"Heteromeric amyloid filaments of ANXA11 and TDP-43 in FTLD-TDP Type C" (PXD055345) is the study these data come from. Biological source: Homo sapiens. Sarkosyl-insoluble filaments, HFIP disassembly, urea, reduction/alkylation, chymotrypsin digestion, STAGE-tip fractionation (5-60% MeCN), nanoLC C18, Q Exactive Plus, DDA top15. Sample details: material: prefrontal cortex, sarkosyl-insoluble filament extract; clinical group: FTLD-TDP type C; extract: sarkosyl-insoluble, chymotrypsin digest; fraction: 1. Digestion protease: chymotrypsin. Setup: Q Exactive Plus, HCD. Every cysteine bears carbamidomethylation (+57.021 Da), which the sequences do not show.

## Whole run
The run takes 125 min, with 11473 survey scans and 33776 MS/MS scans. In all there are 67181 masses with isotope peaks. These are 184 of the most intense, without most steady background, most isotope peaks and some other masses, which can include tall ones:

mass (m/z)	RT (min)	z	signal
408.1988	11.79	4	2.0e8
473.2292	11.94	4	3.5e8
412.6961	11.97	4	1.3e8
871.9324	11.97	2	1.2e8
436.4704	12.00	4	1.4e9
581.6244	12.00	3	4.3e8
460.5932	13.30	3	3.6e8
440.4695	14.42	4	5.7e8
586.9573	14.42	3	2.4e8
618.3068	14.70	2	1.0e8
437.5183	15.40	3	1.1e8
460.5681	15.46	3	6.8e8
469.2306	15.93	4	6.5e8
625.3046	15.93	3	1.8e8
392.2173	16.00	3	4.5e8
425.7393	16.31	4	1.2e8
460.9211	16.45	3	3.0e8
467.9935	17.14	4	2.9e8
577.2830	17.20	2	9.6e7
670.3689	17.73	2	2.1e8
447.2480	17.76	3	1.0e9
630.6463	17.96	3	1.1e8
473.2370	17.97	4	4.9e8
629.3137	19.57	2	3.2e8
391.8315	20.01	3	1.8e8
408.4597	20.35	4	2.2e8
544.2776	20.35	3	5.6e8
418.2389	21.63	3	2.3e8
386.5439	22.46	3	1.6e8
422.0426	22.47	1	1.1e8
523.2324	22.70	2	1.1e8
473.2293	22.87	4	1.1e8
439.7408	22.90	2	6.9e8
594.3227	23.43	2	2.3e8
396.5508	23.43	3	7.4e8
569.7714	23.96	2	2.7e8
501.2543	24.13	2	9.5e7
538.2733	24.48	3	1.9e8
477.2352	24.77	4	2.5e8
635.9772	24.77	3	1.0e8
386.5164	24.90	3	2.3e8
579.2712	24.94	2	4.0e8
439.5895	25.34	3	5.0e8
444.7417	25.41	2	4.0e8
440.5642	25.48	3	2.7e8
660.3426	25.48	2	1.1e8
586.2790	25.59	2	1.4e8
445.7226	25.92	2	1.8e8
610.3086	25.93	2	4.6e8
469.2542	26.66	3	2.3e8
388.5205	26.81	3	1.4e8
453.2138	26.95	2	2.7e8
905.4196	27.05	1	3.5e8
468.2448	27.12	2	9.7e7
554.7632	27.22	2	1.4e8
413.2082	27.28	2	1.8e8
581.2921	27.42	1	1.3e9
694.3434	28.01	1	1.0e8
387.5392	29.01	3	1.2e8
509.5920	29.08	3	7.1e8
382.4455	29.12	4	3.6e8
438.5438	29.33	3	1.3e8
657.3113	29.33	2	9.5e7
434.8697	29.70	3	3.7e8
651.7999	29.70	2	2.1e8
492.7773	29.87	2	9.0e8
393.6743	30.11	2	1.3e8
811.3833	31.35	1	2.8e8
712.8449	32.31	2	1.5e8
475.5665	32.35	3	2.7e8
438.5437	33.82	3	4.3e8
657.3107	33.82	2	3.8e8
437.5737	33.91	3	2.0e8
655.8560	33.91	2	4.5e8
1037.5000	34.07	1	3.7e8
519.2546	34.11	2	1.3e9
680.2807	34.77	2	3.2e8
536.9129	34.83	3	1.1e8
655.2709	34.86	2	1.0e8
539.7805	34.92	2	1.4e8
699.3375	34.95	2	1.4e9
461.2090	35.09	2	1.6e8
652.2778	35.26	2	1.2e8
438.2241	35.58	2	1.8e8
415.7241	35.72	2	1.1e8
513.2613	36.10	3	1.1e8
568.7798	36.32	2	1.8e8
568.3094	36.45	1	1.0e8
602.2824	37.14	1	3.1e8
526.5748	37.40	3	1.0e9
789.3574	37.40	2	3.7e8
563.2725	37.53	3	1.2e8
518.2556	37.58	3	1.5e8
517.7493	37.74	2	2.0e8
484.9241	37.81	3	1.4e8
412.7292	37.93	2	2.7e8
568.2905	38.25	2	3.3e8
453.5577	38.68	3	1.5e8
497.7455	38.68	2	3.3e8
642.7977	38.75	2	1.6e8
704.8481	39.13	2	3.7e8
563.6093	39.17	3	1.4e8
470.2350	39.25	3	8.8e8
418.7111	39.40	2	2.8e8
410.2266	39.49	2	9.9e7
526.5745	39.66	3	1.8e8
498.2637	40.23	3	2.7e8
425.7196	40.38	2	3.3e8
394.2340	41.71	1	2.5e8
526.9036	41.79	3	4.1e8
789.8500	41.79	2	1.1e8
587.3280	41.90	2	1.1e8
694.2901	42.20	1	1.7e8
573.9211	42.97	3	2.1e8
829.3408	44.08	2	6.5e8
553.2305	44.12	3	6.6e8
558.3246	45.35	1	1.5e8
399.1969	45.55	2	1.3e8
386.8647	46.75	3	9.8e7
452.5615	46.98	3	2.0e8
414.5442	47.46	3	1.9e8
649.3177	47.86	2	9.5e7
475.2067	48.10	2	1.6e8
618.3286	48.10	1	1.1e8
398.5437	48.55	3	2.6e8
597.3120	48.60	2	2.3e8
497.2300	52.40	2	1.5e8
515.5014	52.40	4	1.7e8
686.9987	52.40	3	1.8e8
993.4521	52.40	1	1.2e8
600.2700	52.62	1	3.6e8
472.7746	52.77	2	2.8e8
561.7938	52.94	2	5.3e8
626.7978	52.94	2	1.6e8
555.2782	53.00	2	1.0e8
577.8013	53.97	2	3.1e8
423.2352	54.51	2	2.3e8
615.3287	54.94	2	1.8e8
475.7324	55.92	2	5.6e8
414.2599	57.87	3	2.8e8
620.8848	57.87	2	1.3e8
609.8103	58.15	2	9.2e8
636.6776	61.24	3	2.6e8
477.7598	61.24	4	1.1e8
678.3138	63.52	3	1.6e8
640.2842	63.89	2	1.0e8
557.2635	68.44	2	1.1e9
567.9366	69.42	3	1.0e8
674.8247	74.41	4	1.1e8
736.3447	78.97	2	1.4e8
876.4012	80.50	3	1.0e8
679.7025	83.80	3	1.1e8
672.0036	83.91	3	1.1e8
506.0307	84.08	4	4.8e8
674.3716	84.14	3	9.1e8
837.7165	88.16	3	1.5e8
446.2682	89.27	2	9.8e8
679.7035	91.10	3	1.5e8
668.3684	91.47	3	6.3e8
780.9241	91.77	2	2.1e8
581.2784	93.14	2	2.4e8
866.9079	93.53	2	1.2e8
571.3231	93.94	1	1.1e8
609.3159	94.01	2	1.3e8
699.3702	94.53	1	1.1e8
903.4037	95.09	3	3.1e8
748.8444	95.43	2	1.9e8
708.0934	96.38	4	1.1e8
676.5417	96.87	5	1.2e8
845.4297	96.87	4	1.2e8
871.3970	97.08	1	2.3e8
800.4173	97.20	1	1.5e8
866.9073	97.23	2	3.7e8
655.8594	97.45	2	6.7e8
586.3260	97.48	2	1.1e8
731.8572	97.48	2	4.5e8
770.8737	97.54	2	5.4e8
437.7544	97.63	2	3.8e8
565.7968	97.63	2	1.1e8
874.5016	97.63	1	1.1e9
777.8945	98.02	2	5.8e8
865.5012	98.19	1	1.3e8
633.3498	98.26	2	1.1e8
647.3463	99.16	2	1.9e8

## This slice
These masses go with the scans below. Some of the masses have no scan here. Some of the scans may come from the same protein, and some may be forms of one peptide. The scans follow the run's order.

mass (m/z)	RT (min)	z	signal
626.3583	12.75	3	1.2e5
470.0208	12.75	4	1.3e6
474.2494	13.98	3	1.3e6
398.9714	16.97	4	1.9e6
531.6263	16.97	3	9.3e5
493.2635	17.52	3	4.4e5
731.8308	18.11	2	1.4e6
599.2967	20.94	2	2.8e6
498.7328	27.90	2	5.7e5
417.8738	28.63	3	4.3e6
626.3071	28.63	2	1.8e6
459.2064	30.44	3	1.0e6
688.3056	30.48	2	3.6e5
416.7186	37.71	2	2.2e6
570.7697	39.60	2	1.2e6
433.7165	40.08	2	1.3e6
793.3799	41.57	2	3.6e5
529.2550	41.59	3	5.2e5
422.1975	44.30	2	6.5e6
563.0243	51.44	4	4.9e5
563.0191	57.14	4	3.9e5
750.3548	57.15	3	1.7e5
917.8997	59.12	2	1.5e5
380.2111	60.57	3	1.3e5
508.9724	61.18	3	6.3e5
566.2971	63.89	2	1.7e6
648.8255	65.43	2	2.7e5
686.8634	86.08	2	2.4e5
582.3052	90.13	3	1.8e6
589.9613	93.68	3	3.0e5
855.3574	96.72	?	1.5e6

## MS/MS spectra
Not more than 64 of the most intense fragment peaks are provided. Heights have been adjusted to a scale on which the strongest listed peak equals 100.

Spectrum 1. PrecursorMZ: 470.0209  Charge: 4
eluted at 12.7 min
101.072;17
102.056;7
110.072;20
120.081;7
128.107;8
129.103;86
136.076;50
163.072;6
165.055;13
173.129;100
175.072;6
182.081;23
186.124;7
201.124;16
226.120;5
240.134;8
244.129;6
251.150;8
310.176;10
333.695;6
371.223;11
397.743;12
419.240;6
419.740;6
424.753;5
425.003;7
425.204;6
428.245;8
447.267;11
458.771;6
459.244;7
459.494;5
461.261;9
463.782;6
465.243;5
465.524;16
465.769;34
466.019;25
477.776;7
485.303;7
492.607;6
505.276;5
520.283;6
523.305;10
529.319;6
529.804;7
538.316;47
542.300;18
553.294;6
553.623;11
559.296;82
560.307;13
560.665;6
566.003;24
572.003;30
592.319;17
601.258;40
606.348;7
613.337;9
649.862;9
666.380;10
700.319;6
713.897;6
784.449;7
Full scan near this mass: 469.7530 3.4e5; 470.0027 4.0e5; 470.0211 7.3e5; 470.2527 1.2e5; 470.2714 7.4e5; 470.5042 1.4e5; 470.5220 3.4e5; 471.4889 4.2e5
Possible sequences:
1. RKQAEKNVEKKIDKY	98%
From: Large ribosomal subunit protein uL13 (RPL13A, P40429)
Assigned peaks: y1 (182.081), y2 (310.176), y3 (425.204), y5 (666.380), y5 2+ (333.695), y6 2+ (397.743), b5 (613.337), b6 2+ (371.223), b7 2+ (428.245), b8 2+ (477.776), b9 2+ (542.300), b10 2+ (606.348), b11 3+ (447.267), b13 2+ (784.449), b13 3+ (523.305), b14 3+ (566.003), y4-H2O (520.283), y9-NH3 2+ (560.307), b7-H2O 2+ (419.240), parent-H2O 4+ (465.524), parent-NH3 4+ (465.769), immonium Q (101.072), immonium E (102.056), immonium Y (136.076), b7-H2O 2+ isotope (419.740), parent-NH3 4+ isotope (466.019)

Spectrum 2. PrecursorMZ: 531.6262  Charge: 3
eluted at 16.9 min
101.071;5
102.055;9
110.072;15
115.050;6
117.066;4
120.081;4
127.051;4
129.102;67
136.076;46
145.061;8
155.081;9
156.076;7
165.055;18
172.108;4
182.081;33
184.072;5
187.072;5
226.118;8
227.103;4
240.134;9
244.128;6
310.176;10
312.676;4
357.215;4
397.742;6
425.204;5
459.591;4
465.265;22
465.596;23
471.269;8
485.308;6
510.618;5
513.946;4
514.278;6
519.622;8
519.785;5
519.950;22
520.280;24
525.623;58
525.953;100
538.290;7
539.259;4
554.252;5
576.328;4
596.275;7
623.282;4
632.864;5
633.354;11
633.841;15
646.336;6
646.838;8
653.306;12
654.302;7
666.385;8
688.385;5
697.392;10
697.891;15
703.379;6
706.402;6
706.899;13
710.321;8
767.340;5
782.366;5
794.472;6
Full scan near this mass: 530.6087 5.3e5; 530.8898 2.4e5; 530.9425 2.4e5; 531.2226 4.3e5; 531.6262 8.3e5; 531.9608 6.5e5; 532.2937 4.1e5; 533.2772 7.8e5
Relative to scan 1, this peptide measures about 284.20 Da lighter. Shared peaks include scan 1's y1, y2, y3, y5 and y6 2+.
Possible sequences:
1. QAEKNVEKKIDKY	99%
From: Large ribosomal subunit protein uL13 (RPL13A, P40429)
Assigned peaks: y1 (182.081), y2 (310.176), y3 (425.204), y4 (538.290), y5 (666.385), y6 (794.472), y6 2+ (397.742), y10 2+ (632.864), y11 2+ (697.392), y11 3+ (465.265), b12 2+ (706.402), y4-H2O (520.280), y11-H2O 2+ (688.385), b5-NH3 (554.252), b7-NH3 (782.366), b9-NH3 2+ (519.785), b10-NH3 2+ (576.328), b11-H2O 2+ (633.354), b11-NH3 2+ (633.841), b12-NH3 2+ (697.891), a1 (101.071), a2 (172.108), parent-H2O 3+ (525.623), parent-NH3 3+ (525.953), internal DK (244.128), internal VEK (357.215), internal VEKK (485.308), immonium E (102.055), immonium Y (136.076), y11 3+ isotope (465.596)

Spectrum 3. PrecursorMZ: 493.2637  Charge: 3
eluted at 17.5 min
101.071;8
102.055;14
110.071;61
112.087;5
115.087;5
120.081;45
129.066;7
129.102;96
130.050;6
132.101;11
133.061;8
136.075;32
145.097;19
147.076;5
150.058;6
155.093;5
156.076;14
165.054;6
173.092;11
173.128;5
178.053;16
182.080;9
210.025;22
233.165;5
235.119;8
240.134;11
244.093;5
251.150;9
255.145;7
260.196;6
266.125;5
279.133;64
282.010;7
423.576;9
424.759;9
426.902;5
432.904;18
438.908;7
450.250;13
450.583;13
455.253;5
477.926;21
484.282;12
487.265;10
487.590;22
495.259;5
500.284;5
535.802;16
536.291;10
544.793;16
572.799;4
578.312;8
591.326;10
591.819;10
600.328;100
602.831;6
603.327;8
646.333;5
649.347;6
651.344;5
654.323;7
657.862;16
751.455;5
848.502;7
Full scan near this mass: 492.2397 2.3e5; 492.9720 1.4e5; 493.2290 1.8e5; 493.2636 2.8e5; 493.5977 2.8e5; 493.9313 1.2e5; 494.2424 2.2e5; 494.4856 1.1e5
Possible sequences:
1. EARTIERNTKPY	90%
From: Glycogen debranching enzyme (AGL, P35573)
Assigned peaks: y1 (182.080), y2 (279.133), y11 3+ (450.250), b9 2+ (536.291), b10 2+ (600.328), b10-H2O 2+ (591.326), b10-NH3 2+ (591.819), a1 (102.055), a2 (173.092), parent-H2O 3+ (487.265), parent-NH3 3+ (487.590), internal RTIE (500.284), immonium R-NH3 (112.087), immonium Y (136.075), y11 3+ isotope (450.583)

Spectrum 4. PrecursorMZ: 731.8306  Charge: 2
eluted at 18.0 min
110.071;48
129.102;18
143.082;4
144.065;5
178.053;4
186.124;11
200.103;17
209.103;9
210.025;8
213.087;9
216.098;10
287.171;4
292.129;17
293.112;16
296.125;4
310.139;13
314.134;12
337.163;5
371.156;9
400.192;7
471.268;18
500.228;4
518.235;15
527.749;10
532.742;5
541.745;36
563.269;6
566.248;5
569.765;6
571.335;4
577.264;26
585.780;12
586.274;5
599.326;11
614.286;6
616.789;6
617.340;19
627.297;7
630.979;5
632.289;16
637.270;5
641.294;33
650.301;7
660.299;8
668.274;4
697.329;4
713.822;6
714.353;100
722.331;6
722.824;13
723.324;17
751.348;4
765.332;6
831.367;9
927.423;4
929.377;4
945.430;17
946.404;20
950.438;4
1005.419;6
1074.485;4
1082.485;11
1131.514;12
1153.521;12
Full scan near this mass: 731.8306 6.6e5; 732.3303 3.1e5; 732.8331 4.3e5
Possible sequences:
1. [Acetyl]-TSTGKDGGAQHAQY	99%
From: Serine/threonine-protein kinase BRSK2 (BRSK2, Q8IWQ3)
Assigned peaks: y2 (310.139), y4 (518.235), y8 (831.367), y9 (946.404), y10 (1074.485), y11 (1131.514), y12 2+ (616.789), y13 2+ (660.299), b1 (144.065), b6 (632.289), b10 (945.430), b11 (1082.485), b11 2+ (541.745), b12 (1153.521), b12 2+ (577.264), b13 2+ (641.294), y2-H2O (292.129), y2-NH3 (293.112), y9-NH3 (929.377), b2-H2O (213.087), b3-H2O (314.134), b4-H2O (371.156), b10-H2O (927.423), b11-H2O 2+ (532.742), parent-H2O 2+ (722.824), parent-NH3 2+ (723.324), internal GK (186.124), internal AQ (200.103), internal HA (209.103), internal TGK (287.171), internal AQH (337.163), immonium H (110.071)

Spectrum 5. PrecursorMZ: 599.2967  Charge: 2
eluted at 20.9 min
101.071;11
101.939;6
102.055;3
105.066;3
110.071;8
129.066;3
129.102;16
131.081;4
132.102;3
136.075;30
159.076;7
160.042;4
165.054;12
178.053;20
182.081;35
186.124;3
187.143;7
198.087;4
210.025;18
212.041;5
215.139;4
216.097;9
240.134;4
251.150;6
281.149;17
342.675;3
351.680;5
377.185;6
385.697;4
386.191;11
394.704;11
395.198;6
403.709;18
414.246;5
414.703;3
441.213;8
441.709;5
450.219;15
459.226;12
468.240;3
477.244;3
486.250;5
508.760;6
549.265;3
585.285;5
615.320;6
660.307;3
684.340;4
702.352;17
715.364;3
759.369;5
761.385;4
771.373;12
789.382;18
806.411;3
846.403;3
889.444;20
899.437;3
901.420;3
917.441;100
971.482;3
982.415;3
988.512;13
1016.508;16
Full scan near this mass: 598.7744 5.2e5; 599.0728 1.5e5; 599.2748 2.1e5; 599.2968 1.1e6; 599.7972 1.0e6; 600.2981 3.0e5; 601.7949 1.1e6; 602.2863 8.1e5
Possible sequences:
1. ASVRSGGSSQVY	99%
From: Misshapen-like kinase 1 (MINK1, Q8N4C8) (or a close relative)
Assigned peaks: y1 (182.081), y2 (281.149), b2 (159.076), b4 (414.246), b7 (615.320), b8 (702.352), b8 2+ (351.680), b9 (789.382), b9 2+ (395.198), b10 (917.441), b10 2+ (459.226), b11 (1016.508), b11 2+ (508.760), b3-H2O (240.134), b8-H2O (684.340), b8-H2O 2+ (342.675), b9-H2O (771.373), b9-H2O 2+ (386.191), b10-H2O (899.437), b10-H2O 2+ (450.219), a2 (131.081), a9 (761.385), a10 (889.444), a11 (988.512), internal SQ-H2O (198.087), internal SQ (216.097), immonium Q (101.071), immonium Y (136.075)

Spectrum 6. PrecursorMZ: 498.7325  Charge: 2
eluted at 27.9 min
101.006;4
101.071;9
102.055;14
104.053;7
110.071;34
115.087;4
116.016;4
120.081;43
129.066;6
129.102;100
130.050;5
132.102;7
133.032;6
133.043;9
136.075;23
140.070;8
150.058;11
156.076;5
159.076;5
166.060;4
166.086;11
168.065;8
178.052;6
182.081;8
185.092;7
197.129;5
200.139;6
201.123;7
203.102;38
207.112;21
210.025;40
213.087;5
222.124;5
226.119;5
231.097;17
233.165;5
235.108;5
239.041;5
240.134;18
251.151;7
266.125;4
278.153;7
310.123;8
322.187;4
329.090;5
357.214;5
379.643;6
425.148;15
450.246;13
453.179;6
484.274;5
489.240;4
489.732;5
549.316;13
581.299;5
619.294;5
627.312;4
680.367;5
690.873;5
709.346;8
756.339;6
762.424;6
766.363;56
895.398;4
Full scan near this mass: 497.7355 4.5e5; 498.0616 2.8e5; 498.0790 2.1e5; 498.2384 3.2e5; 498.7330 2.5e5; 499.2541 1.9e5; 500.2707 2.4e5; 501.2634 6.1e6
Possible sequences:
1. TEGCVQRF	99%
From: Sodium channel protein type 1 subunit alpha (SCN1A, P35498) (or a close relative)
Assigned peaks: y1 (166.086), y2 (322.187), y3 (450.246), y4 (549.316), y5 (709.346), y6 (766.363), y7 (895.398), b2 (231.097), b2-H2O (213.087), a2 (203.102), parent-H2O 2+ (489.732), immonium Q (101.071), immonium E (102.055), immonium F (120.081), immonium C(cam) (133.043)

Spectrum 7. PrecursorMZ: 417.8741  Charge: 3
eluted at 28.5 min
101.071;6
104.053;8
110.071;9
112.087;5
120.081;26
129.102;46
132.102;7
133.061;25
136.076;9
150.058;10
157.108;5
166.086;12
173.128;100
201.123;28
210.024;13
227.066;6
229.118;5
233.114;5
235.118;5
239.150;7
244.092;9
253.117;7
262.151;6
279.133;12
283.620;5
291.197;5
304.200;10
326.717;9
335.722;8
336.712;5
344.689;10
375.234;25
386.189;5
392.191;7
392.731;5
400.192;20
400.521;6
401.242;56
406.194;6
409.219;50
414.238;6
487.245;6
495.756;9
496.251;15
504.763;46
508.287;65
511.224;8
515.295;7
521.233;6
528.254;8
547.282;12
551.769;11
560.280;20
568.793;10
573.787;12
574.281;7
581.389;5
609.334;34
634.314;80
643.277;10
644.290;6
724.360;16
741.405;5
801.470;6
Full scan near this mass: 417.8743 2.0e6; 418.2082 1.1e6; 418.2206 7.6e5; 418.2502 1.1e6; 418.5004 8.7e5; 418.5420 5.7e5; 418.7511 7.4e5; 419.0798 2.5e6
Possible sequences:
1. DQRQDTVRSF	99%
From: Tubulin-folding cofactor B (TBCB, Q99426)
Assigned peaks: y1 (166.086), y2 (253.117), y3 (409.219), y4 (508.287), y5 (609.334), y6 (724.360), y8 2+ (504.763), y9 2+ (568.793), b2 (244.092), b3 (400.192), b4 (528.254), b5 (643.277), y3-NH3 (392.191), y8-H2O 2+ (495.756), y8-NH3 2+ (496.251), y9-NH3 2+ (560.280), b2-NH3 (227.066), b4-NH3 (511.224), immonium Q (101.071), immonium R-NH3 (112.087), immonium F (120.081)

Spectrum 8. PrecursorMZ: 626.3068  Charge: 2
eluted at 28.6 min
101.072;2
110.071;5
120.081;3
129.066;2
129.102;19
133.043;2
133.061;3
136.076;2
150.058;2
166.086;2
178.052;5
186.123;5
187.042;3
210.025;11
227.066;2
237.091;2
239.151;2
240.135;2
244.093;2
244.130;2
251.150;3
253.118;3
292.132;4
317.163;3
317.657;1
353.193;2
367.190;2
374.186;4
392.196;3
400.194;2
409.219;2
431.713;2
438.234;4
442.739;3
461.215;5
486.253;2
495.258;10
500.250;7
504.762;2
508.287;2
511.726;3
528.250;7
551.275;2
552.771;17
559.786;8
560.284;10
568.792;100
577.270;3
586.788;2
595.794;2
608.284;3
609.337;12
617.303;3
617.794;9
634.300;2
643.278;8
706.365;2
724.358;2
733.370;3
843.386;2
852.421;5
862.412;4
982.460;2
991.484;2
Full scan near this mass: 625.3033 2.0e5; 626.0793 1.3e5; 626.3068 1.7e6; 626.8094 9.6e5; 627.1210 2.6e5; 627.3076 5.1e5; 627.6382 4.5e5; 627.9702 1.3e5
The same neutral mass as scan 7, in a different charge state and at about the same time. The peaks in common include that scan's y1, y2, y3, y4, y5, y6, y8 2+ and y9 2+.
Possible sequences:
1. DQRQDTVRSF	99%
From: Tubulin-folding cofactor B (TBCB, Q99426)
Assigned peaks: y1 (166.086), y2 (253.118), y3 (409.219), y4 (508.287), y5 (609.337), y6 (724.358), y7 (852.421), y8 2+ (504.762), y9 2+ (568.792), b2 (244.093), b3 (400.194), b4 (528.250), b5 (643.278), b7 (843.386), b8 2+ (500.250), y3-NH3 (392.196), y8-NH3 (991.484), y9-H2O 2+ (559.786), y9-NH3 2+ (560.284), b2-NH3 (227.066), b8-NH3 (982.460), parent-H2O 2+ (617.303), parent-NH3 2+ (617.794), immonium Q (101.072), immonium F (120.081)

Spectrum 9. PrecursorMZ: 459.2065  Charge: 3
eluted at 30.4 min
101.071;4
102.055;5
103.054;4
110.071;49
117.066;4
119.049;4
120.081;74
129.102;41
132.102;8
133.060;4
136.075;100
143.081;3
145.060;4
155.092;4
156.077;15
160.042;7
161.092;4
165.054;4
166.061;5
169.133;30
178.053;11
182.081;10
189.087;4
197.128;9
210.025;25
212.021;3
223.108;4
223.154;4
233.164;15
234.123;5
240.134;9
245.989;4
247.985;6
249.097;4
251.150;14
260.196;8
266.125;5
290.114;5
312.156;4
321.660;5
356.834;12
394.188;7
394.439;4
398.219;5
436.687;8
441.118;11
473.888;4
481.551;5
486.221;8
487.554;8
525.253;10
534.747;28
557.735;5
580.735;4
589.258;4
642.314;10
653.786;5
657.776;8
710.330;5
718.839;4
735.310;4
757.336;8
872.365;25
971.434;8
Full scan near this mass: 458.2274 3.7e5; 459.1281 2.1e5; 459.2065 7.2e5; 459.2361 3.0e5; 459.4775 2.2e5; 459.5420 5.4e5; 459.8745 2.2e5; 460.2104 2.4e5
Possible sequences:
1. GSYPVDDGCRIH	99%
From: Tubulin-folding cofactor B (TBCB, Q99426)
Assigned peaks: y1 (156.077), y5 (642.314), y5 2+ (321.660), y6 (757.336), y7 (872.365), y7 2+ (436.687), y8 (971.434), y8 2+ (486.221), y9 2+ (534.747), y9 3+ (356.834), b2 (145.060), y2-H2O (251.150), b3-H2O (290.114), a2 (117.066), internal PVD (312.156), immonium H (110.071), immonium Y (136.075)

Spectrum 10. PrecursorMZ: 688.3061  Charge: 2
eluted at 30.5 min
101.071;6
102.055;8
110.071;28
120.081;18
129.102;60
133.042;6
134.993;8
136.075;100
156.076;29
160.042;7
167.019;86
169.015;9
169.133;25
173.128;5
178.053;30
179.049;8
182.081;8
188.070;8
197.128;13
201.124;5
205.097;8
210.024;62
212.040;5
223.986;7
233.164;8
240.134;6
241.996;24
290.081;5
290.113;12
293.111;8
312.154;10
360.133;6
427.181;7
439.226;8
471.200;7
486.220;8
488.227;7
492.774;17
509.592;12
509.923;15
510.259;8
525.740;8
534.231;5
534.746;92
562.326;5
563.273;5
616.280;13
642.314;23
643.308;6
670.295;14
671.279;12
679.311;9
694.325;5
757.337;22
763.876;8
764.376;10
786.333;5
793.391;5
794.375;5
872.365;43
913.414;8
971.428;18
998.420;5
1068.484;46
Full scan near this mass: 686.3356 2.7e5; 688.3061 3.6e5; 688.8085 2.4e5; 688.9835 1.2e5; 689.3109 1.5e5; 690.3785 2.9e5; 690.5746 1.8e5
Same neutral mass as scan 9, in a different charge state and at about the same time. Shared peaks include scan 9's y1, y5, y6, y7, y8, y8 2+ and y9 2+.
Possible sequences:
1. GSYPVDDGCRIH	99%
From: Tubulin-folding cofactor B (TBCB, Q99426)
Assigned peaks: y1 (156.076), y5 (642.314), y6 (757.337), y7 (872.365), y8 (971.428), y8 2+ (486.220), y9 (1068.484), y9 2+ (534.746), y10 2+ (616.280), y9-H2O 2+ (525.740), b3-H2O (290.113), internal PV-CO (169.133), internal PV (197.128), internal PVD (312.154), internal PVDD (427.181), immonium H (110.071), immonium C(cam) (133.042), immonium Y (136.075)

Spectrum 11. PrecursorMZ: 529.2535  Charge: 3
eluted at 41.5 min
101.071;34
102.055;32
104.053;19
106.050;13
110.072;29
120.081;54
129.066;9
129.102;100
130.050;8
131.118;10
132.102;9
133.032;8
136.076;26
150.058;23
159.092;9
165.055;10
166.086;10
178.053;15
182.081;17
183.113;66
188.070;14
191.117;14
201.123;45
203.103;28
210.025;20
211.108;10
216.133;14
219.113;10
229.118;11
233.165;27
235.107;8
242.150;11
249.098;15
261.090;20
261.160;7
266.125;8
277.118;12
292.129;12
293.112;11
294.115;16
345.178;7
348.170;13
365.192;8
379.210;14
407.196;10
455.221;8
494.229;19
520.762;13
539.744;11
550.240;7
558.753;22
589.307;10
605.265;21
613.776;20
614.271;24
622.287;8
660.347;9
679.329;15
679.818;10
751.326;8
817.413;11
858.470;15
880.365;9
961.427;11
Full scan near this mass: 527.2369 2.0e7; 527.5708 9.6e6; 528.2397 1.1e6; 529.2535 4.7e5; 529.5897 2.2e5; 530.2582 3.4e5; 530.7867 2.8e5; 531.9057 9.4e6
Possible sequences:
1. EVIQHVEEQSKEM	99%
From: Ankyrin repeat and IBR domain-containing protein 1 (ANKIB1, Q9P2G1)
Assigned peaks: y1 (150.058), y3 (407.196), y4 (494.229), y5 (622.287), y6 (751.326), y7 (880.365), y9 2+ (558.753), y11 2+ (679.329), b2 (229.118), y2-H2O (261.090), y5-NH3 (605.265), y8-H2O (961.427), y9-NH3 2+ (550.240), y10-H2O 2+ (613.776), y10-NH3 2+ (614.271), b2-H2O (211.108), b5-H2O (589.307), b7-H2O (817.413), a1 (102.055), a2 (201.123), internal SKE (345.178), internal QHV (365.192), internal IQH (379.210), immonium Q (101.071), immonium M (104.053), immonium H (110.072)

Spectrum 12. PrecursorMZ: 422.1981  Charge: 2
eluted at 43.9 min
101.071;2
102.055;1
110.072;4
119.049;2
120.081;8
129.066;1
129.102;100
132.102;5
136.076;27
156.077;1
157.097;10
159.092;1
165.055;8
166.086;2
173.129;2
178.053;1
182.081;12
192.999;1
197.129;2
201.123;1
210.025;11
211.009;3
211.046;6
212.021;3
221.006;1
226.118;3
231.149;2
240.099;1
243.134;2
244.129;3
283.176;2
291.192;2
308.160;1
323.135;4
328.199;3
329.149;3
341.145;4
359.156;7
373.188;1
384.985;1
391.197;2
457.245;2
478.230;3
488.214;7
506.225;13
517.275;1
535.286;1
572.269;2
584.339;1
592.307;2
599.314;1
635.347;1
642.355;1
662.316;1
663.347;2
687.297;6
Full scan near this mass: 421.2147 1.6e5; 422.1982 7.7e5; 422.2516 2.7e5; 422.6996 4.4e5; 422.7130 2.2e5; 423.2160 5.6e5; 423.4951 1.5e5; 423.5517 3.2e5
Possible sequences:
1. GVDDKFY	90%
From: Tubulin-folding cofactor B (TBCB, Q99426)
Assigned peaks: y1 (182.081), y2 (329.149), y3 (457.245), y4 (572.269), y5 (687.297), b2 (157.097), b6 (662.316), a2 (129.102), a3 (244.129), internal DDK (359.156), internal DKF (391.197), internal DDKF (506.225), immonium F (120.081), immonium Y (136.076)

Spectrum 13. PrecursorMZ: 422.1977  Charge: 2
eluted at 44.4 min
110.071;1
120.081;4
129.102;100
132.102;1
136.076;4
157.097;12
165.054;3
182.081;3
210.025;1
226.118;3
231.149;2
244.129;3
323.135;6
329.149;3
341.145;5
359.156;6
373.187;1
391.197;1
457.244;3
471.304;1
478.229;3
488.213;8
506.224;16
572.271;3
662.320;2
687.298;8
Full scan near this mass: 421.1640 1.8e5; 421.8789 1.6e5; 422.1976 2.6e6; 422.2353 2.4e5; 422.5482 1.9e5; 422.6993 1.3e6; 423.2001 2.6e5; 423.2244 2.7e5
The same precursor as scan 12. Recurring here: scan 12's b2, b6, y1, y2, y3, y4 and y5.
Possible sequences:
1. GVDDKFY	95%
From: Tubulin-folding cofactor B (TBCB, Q99426)
Assigned peaks: y1 (182.081), y2 (329.149), y3 (457.244), y4 (572.271), y5 (687.298), b2 (157.097), b6 (662.320), a2 (129.102), a3 (244.129), internal DDK (359.156), internal DKF (391.197), internal DDKF (506.224), immonium F (120.081), immonium Y (136.076)

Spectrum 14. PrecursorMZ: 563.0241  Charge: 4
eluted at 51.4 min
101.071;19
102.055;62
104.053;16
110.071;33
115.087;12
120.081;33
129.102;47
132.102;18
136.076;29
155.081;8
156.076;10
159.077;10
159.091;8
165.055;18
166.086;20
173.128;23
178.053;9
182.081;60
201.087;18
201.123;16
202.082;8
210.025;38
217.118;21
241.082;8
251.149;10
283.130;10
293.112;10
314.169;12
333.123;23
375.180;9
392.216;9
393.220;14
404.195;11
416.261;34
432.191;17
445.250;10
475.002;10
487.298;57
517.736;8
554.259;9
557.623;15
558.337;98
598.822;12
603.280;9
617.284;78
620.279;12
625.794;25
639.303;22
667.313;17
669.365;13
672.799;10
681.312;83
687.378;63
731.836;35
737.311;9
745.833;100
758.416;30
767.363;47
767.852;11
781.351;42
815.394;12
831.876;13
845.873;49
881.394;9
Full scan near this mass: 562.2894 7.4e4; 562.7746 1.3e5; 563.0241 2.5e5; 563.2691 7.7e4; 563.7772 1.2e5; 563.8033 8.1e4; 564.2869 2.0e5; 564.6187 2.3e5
Possible sequences:
1. GRYNEEERAQQEAEAAQRL as its M+1 isotope	99%
From: Tubulin-folding cofactor B (TBCB, Q99426)
Assigned peaks: y1 (132.102), y3 (416.261), y4 (487.298), y5 (558.337), y6 (687.378), y7 (758.416), b5 (620.279), b8 2+ (517.736), b10 2+ (617.284), b11 2+ (681.312), b12 2+ (745.833), b13 2+ (781.351), b14 2+ (845.873), b15 2+ (881.394), y6-H2O (669.365), b11-NH3 2+ (672.799), internal EA (201.087), immonium Q (101.071), immonium E (102.055), immonium Y (136.076)

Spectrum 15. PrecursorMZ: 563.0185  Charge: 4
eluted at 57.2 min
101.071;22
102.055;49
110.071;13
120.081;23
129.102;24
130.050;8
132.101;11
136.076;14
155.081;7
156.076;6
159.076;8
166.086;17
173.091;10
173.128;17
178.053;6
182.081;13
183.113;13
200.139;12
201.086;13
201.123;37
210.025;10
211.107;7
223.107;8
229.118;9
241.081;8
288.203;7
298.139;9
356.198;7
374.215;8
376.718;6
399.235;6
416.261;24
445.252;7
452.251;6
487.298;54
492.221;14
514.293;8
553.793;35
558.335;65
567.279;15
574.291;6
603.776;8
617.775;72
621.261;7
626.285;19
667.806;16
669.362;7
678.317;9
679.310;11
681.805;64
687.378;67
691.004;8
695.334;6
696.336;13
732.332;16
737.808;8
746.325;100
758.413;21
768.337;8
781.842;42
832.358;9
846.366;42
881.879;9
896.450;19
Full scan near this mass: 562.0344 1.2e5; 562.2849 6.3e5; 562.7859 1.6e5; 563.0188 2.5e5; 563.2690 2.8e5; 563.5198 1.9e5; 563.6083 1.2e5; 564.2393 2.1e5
Possible sequences:
1. GRYN[Deamidated]EEERAQQEAEAAQRL	95%
From: Tubulin-folding cofactor B (TBCB, Q99426)
Assigned peaks: y1 (132.101), y2 (288.203), y3 (416.261), y4 (487.298), y5 (558.335), y6 (687.378), y7 (758.413), y17 3+ (679.310), b4 (492.221), b5 (621.261), b10 2+ (617.775), b11 2+ (681.805), b12 2+ (746.325), b13 2+ (781.842), b14 2+ (846.366), b15 2+ (881.879), y3-NH3 (399.235), y6-H2O (669.362), b12-NH3 2+ (737.808), internal EA-CO (173.091), internal EA (201.086), immonium Q (101.071), immonium E (102.055), immonium Y (136.076)

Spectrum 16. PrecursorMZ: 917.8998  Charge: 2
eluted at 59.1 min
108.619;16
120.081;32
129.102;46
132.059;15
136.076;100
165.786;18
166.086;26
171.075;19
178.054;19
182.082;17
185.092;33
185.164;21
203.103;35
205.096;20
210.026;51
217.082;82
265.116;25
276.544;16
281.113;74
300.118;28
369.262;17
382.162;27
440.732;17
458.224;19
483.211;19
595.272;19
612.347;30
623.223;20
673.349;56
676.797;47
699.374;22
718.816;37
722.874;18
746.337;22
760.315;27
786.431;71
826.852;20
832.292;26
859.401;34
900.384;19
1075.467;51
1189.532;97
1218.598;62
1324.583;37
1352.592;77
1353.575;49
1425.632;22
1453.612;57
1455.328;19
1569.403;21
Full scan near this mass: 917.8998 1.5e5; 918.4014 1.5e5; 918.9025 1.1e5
Possible sequences:
1. VLRNESCSENYTTDF	99%
From: ATP-dependent 6-phosphofructokinase, platelet type (PFKP, Q01813)
Assigned peaks: y1 (166.086), y2 (281.113), y3 (382.162), y4 (483.211), y6 (760.315), b3 (369.262), b5 (612.347), b6 (699.374), b7 (859.401), b9 (1075.467), b10 (1189.532), b10 2+ (595.272), b11 (1352.592), b11 2+ (676.797), b12 (1453.612), b12-NH3 2+ (718.816), b14-NH3 2+ (826.852), a2 (185.164), internal TT-H2O (185.092), internal TT (203.103), internal ES (217.082), immonium F (120.081), immonium Y (136.076)

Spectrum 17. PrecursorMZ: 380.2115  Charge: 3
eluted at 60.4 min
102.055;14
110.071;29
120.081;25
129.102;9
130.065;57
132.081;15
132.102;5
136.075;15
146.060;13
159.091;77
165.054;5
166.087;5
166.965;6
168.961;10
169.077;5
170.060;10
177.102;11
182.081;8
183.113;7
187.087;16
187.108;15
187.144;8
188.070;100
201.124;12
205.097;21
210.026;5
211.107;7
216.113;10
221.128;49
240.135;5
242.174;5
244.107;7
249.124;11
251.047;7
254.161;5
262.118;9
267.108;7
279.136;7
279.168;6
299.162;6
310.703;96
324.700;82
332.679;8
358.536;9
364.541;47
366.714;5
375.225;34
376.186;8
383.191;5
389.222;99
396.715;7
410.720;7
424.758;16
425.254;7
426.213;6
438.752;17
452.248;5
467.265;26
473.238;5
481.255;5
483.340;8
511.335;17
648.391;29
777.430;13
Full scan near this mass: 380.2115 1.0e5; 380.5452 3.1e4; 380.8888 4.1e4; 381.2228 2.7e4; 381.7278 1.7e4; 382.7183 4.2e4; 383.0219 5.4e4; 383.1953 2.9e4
Possible sequences:
1. LGRLAHEVGW as its M+1 isotope	99%
From: Large ribosomal subunit protein uL13 (RPL13A, P40429)
Assigned peaks: y1 (205.097), y2 (262.118), b5 (511.335), b6 (648.391), b6 2+ (324.700), b7 (777.430), b7 2+ (389.222), b8 2+ (438.752), b9 2+ (467.265), y1-H2O (187.087), y2-H2O (244.107), a5 (483.340), immonium E (102.055), immonium H (110.071), immonium W (159.091)

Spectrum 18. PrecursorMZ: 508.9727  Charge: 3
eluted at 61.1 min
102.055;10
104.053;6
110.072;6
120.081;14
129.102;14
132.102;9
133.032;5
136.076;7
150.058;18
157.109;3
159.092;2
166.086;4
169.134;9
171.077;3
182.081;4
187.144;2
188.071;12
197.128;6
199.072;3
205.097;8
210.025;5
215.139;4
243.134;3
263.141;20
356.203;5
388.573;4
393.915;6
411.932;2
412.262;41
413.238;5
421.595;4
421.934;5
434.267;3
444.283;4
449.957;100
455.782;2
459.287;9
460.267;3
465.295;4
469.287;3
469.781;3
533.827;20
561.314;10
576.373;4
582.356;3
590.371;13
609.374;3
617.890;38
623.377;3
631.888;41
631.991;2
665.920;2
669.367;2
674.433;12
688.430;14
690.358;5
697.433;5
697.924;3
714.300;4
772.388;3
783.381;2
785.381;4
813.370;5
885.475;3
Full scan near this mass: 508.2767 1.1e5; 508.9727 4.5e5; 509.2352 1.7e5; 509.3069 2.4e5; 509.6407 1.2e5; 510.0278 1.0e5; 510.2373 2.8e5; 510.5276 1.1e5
Possible sequences:
1. RQAIAERIKPVLM	99%
From: Elongation factor 2 (EEF2, P13639)
Assigned peaks: y1 (150.058), y2 (263.141), b3 (356.203), b4 (469.287), b6 (669.367), b7 2+ (413.238), b8 2+ (469.781), b9 2+ (533.827), b10 2+ (582.356), b11 2+ (631.888), b12 2+ (688.430), b11-NH3 2+ (623.377), immonium E (102.055), immonium M (104.053)

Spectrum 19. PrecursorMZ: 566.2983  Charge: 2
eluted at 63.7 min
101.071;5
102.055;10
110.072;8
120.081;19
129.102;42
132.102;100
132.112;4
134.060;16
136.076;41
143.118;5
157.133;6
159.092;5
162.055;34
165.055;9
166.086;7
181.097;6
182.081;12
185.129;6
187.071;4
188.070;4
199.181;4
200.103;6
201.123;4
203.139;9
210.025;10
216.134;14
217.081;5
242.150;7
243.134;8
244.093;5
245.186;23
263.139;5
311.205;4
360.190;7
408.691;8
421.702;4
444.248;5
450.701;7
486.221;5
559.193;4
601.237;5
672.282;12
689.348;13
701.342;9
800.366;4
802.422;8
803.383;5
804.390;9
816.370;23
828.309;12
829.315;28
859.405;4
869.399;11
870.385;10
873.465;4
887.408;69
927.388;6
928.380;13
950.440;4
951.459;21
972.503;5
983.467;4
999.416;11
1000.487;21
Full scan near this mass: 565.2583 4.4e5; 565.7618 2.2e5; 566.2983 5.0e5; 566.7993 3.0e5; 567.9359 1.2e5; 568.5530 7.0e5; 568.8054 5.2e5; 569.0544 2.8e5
Possible sequences:
1. SKLDQEDALL	95%
From: Tubulin-folding cofactor B (TBCB, Q99426)
Assigned peaks: y1 (132.102), y2 (245.186), y7 (803.383), b2 (216.134), b4 (444.248), b6 (701.342), b7 (816.370), b7 2+ (408.691), b8 (887.408), b9 (1000.487), b3-H2O (311.205), b8-H2O (869.399), b8-NH3 (870.385), b9-NH3 (983.467), a9 (972.503), internal LDQE (486.221), immonium Q (101.071), immonium E (102.055)

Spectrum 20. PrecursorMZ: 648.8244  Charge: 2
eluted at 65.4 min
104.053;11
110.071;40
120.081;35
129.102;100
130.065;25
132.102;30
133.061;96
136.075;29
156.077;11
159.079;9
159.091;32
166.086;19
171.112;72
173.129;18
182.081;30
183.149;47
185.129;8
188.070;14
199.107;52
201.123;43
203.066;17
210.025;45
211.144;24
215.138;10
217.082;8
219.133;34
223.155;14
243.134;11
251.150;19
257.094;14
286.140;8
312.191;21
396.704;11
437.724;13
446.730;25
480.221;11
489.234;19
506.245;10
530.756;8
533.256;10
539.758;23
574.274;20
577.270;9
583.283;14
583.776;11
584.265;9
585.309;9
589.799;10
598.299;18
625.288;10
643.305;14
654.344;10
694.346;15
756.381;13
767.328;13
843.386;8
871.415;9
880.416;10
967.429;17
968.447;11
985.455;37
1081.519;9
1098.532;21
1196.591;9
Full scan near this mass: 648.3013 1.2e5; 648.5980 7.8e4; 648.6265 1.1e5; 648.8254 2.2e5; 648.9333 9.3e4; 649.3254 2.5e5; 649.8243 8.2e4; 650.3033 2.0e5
Possible sequences:
1. TPINDLHTADSL	99%
From: Beta-adducin (ADD2, P35612)
Assigned peaks: y1 (132.102), y2 (219.133), y5 (506.245), y6 (643.305), y7 (756.381), y8 (871.415), y9 (985.455), y10 (1098.532), y11 2+ (598.299), b2 (199.107), b3 (312.191), b6 (654.344), b8 2+ (446.730), b10 2+ (539.758), b11 2+ (583.283), y2-H2O (201.123), y6-H2O (625.288), y9-H2O (967.429), y10-NH3 (1081.519), b8-H2O 2+ (437.724), b10-H2O 2+ (530.756), b11-H2O 2+ (574.274), a2 (171.112), internal PI-CO (183.149), internal DS (203.066), internal PI (211.144), internal LH-CO (223.155), internal LH (251.150), internal NDLH (480.221), immonium H (110.071)

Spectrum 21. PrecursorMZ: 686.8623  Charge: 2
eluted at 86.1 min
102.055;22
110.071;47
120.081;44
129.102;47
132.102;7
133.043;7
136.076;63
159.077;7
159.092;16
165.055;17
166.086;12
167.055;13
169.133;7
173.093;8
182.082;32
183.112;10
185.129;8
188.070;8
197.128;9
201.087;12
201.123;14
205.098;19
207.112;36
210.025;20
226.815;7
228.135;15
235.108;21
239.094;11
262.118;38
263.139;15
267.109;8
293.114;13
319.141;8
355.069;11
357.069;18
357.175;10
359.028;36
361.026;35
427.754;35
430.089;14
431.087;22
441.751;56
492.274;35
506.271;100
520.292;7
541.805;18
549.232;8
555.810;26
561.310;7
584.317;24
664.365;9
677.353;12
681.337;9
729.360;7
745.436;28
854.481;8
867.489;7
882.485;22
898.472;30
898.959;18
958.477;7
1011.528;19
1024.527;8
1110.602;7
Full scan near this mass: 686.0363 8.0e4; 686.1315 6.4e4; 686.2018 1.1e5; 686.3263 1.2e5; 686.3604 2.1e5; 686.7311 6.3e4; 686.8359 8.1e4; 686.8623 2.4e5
Possible sequences:
1. AYLGRLAHEVGW as its M+1 isotope	99%
From: Large ribosomal subunit protein uL13 (RPL13A, P40429)
Assigned peaks: y1 (205.098), y2 (262.118), y9 (1024.527), b2 (235.108), b5 (561.310), b7 (745.436), b8 (882.485), b8 2+ (441.751), b9 (1011.528), b9 2+ (506.271), b10 (1110.602), b10 2+ (555.810), b11 2+ (584.317), a2 (207.112), parent-H2O 2+ (677.353), internal LA (185.129), internal HE (267.109), immonium E (102.055), immonium H (110.071), immonium Y (136.076), immonium W (159.092)

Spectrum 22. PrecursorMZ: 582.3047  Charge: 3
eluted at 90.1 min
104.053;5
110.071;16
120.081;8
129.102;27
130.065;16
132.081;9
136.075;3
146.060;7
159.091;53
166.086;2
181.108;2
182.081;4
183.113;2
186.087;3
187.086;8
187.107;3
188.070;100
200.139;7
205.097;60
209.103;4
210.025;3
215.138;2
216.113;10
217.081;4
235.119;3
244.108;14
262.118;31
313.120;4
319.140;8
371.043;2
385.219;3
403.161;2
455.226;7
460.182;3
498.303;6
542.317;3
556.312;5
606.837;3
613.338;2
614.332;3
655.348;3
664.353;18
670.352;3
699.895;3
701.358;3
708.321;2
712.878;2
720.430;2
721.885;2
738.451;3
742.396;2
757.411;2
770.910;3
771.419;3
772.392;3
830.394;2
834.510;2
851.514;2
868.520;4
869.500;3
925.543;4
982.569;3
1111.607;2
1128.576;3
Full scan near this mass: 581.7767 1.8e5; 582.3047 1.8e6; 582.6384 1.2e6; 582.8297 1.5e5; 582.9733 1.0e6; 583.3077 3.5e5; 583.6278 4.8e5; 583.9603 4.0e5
Possible sequences:
1. AKGQIKEIGWTDVGGW	99%
From: ATP-dependent 6-phosphofructokinase, platelet type (PFKP, Q01813)
Assigned peaks: y1 (205.097), y2 (262.118), y3 (319.140), b2 (200.139), b4 (385.219), b5 (498.303), b8 (868.520), b9 (925.543), b10 2+ (556.312), b11 2+ (606.837), b12 2+ (664.353), b14 2+ (742.396), b15 2+ (770.910), y1-H2O (187.086), y2-H2O (244.108), b2-NH3 (183.113), b3-H2O 2+ (120.081), b12-H2O 2+ (655.348), internal GQ (186.087), internal TD (217.081), internal WTD (403.161), internal GWTD (460.182), immonium W (159.091)

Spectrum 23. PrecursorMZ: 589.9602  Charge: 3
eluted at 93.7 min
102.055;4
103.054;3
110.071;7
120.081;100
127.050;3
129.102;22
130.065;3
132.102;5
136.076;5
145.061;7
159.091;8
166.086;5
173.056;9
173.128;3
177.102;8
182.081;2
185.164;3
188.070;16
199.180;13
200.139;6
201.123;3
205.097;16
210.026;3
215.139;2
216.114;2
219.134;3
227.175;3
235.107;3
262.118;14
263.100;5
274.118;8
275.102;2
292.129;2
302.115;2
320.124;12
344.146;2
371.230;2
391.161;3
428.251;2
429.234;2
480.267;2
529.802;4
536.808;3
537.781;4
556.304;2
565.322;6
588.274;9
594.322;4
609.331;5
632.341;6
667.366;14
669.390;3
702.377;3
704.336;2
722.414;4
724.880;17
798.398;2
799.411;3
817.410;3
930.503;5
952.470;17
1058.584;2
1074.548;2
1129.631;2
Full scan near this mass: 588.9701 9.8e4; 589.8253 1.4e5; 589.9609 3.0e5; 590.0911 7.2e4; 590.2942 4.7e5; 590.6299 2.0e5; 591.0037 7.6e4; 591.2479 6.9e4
Possible sequences:
1. DGFDGFAKGQIKEIGW	99%
From: ATP-dependent 6-phosphofructokinase, platelet type (PFKP, Q01813)
Assigned peaks: y1 (205.097), y2 (262.118), y5 (632.341), y8 (930.503), y9 2+ (529.802), y10 (1129.631), y10 2+ (565.322), y12 2+ (667.366), y13 2+ (724.880), b2 (173.056), b3 (320.124), b3-H2O (302.115), a2 (145.061), a3 (292.129), internal AK (200.139), internal FD-CO (235.107), internal FD (263.100), internal IKE (371.230), internal DGFA (391.161), internal KEIG (428.251), immonium E (102.055), immonium F (120.081), immonium W (159.091)

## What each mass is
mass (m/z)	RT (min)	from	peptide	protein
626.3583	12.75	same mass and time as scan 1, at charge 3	RKQAEKNVEKKIDKY	RPL13A
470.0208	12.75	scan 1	RKQAEKNVEKKIDKY	RPL13A
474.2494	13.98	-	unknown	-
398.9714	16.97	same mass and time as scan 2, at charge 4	QAEKNVEKKIDKY	RPL13A
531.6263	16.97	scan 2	QAEKNVEKKIDKY	RPL13A
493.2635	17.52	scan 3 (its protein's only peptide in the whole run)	EARTIERNTKPY	AGL (rests on one peptide)
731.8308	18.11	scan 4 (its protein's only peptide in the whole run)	[Acetyl]-TSTGKDGGAQHAQY	BRSK2 (rests on one peptide)
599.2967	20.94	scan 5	ASVRSGGSSQVY	MINK1 (or a close relative)
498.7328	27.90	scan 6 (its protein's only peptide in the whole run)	TEGCVQRF	SCN1A (or a close relative) (rests on one peptide)
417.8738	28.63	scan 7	DQRQDTVRSF	TBCB
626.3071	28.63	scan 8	DQRQDTVRSF	TBCB
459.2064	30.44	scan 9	GSYPVDDGCRIH	TBCB
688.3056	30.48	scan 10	GSYPVDDGCRIH	TBCB
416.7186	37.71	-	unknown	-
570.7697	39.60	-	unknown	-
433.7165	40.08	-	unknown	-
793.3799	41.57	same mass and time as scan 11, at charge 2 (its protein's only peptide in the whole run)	EVIQHVEEQSKEM	ANKIB1 (rests on one peptide)
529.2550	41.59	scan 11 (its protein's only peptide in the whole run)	EVIQHVEEQSKEM	ANKIB1 (rests on one peptide)
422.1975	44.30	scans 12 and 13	GVDDKFY	TBCB
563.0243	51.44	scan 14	GRYNEEERAQQEAEAAQRL as its M+1 isotope	TBCB
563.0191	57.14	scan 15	GRYN[Deamidated]EEERAQQEAEAAQRL	TBCB
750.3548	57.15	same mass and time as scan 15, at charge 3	GRYN[Deamidated]EEERAQQEAEAAQRL	TBCB
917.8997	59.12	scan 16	VLRNESCSENYTTDF	PFKP
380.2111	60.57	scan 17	LGRLAHEVGW as its M+1 isotope	RPL13A
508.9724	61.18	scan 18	RQAIAERIKPVLM	EEF2
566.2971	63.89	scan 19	SKLDQEDALL	TBCB
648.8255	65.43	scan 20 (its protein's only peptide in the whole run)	TPINDLHTADSL	ADD2 (rests on one peptide)
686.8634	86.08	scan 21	AYLGRLAHEVGW as its M+1 isotope	RPL13A
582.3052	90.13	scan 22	AKGQIKEIGWTDVGGW	PFKP
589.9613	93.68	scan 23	DGFDGFAKGQIKEIGW	PFKP
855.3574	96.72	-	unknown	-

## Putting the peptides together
- Scans 1, 2, 17 and 21: 4 peptides of Large ribosomal subunit protein uL13 (RPL13A, P40429). These scans cover residues 136-147 and 178-192 of its 203 residues.
- Scans 7, 8, 9, 10, 12, 13, 14, 15 and 19: 5 peptides of Tubulin-folding cofactor B (TBCB, Q99426). These scans cover residues 58-86, 115-124 and 131-149 of its 244 residues.
- Scans 16, 22 and 23: 3 peptides of ATP-dependent 6-phosphofructokinase, platelet type (PFKP, Q01813). These scans cover residues 448-469 and 635-649 of its 784 residues.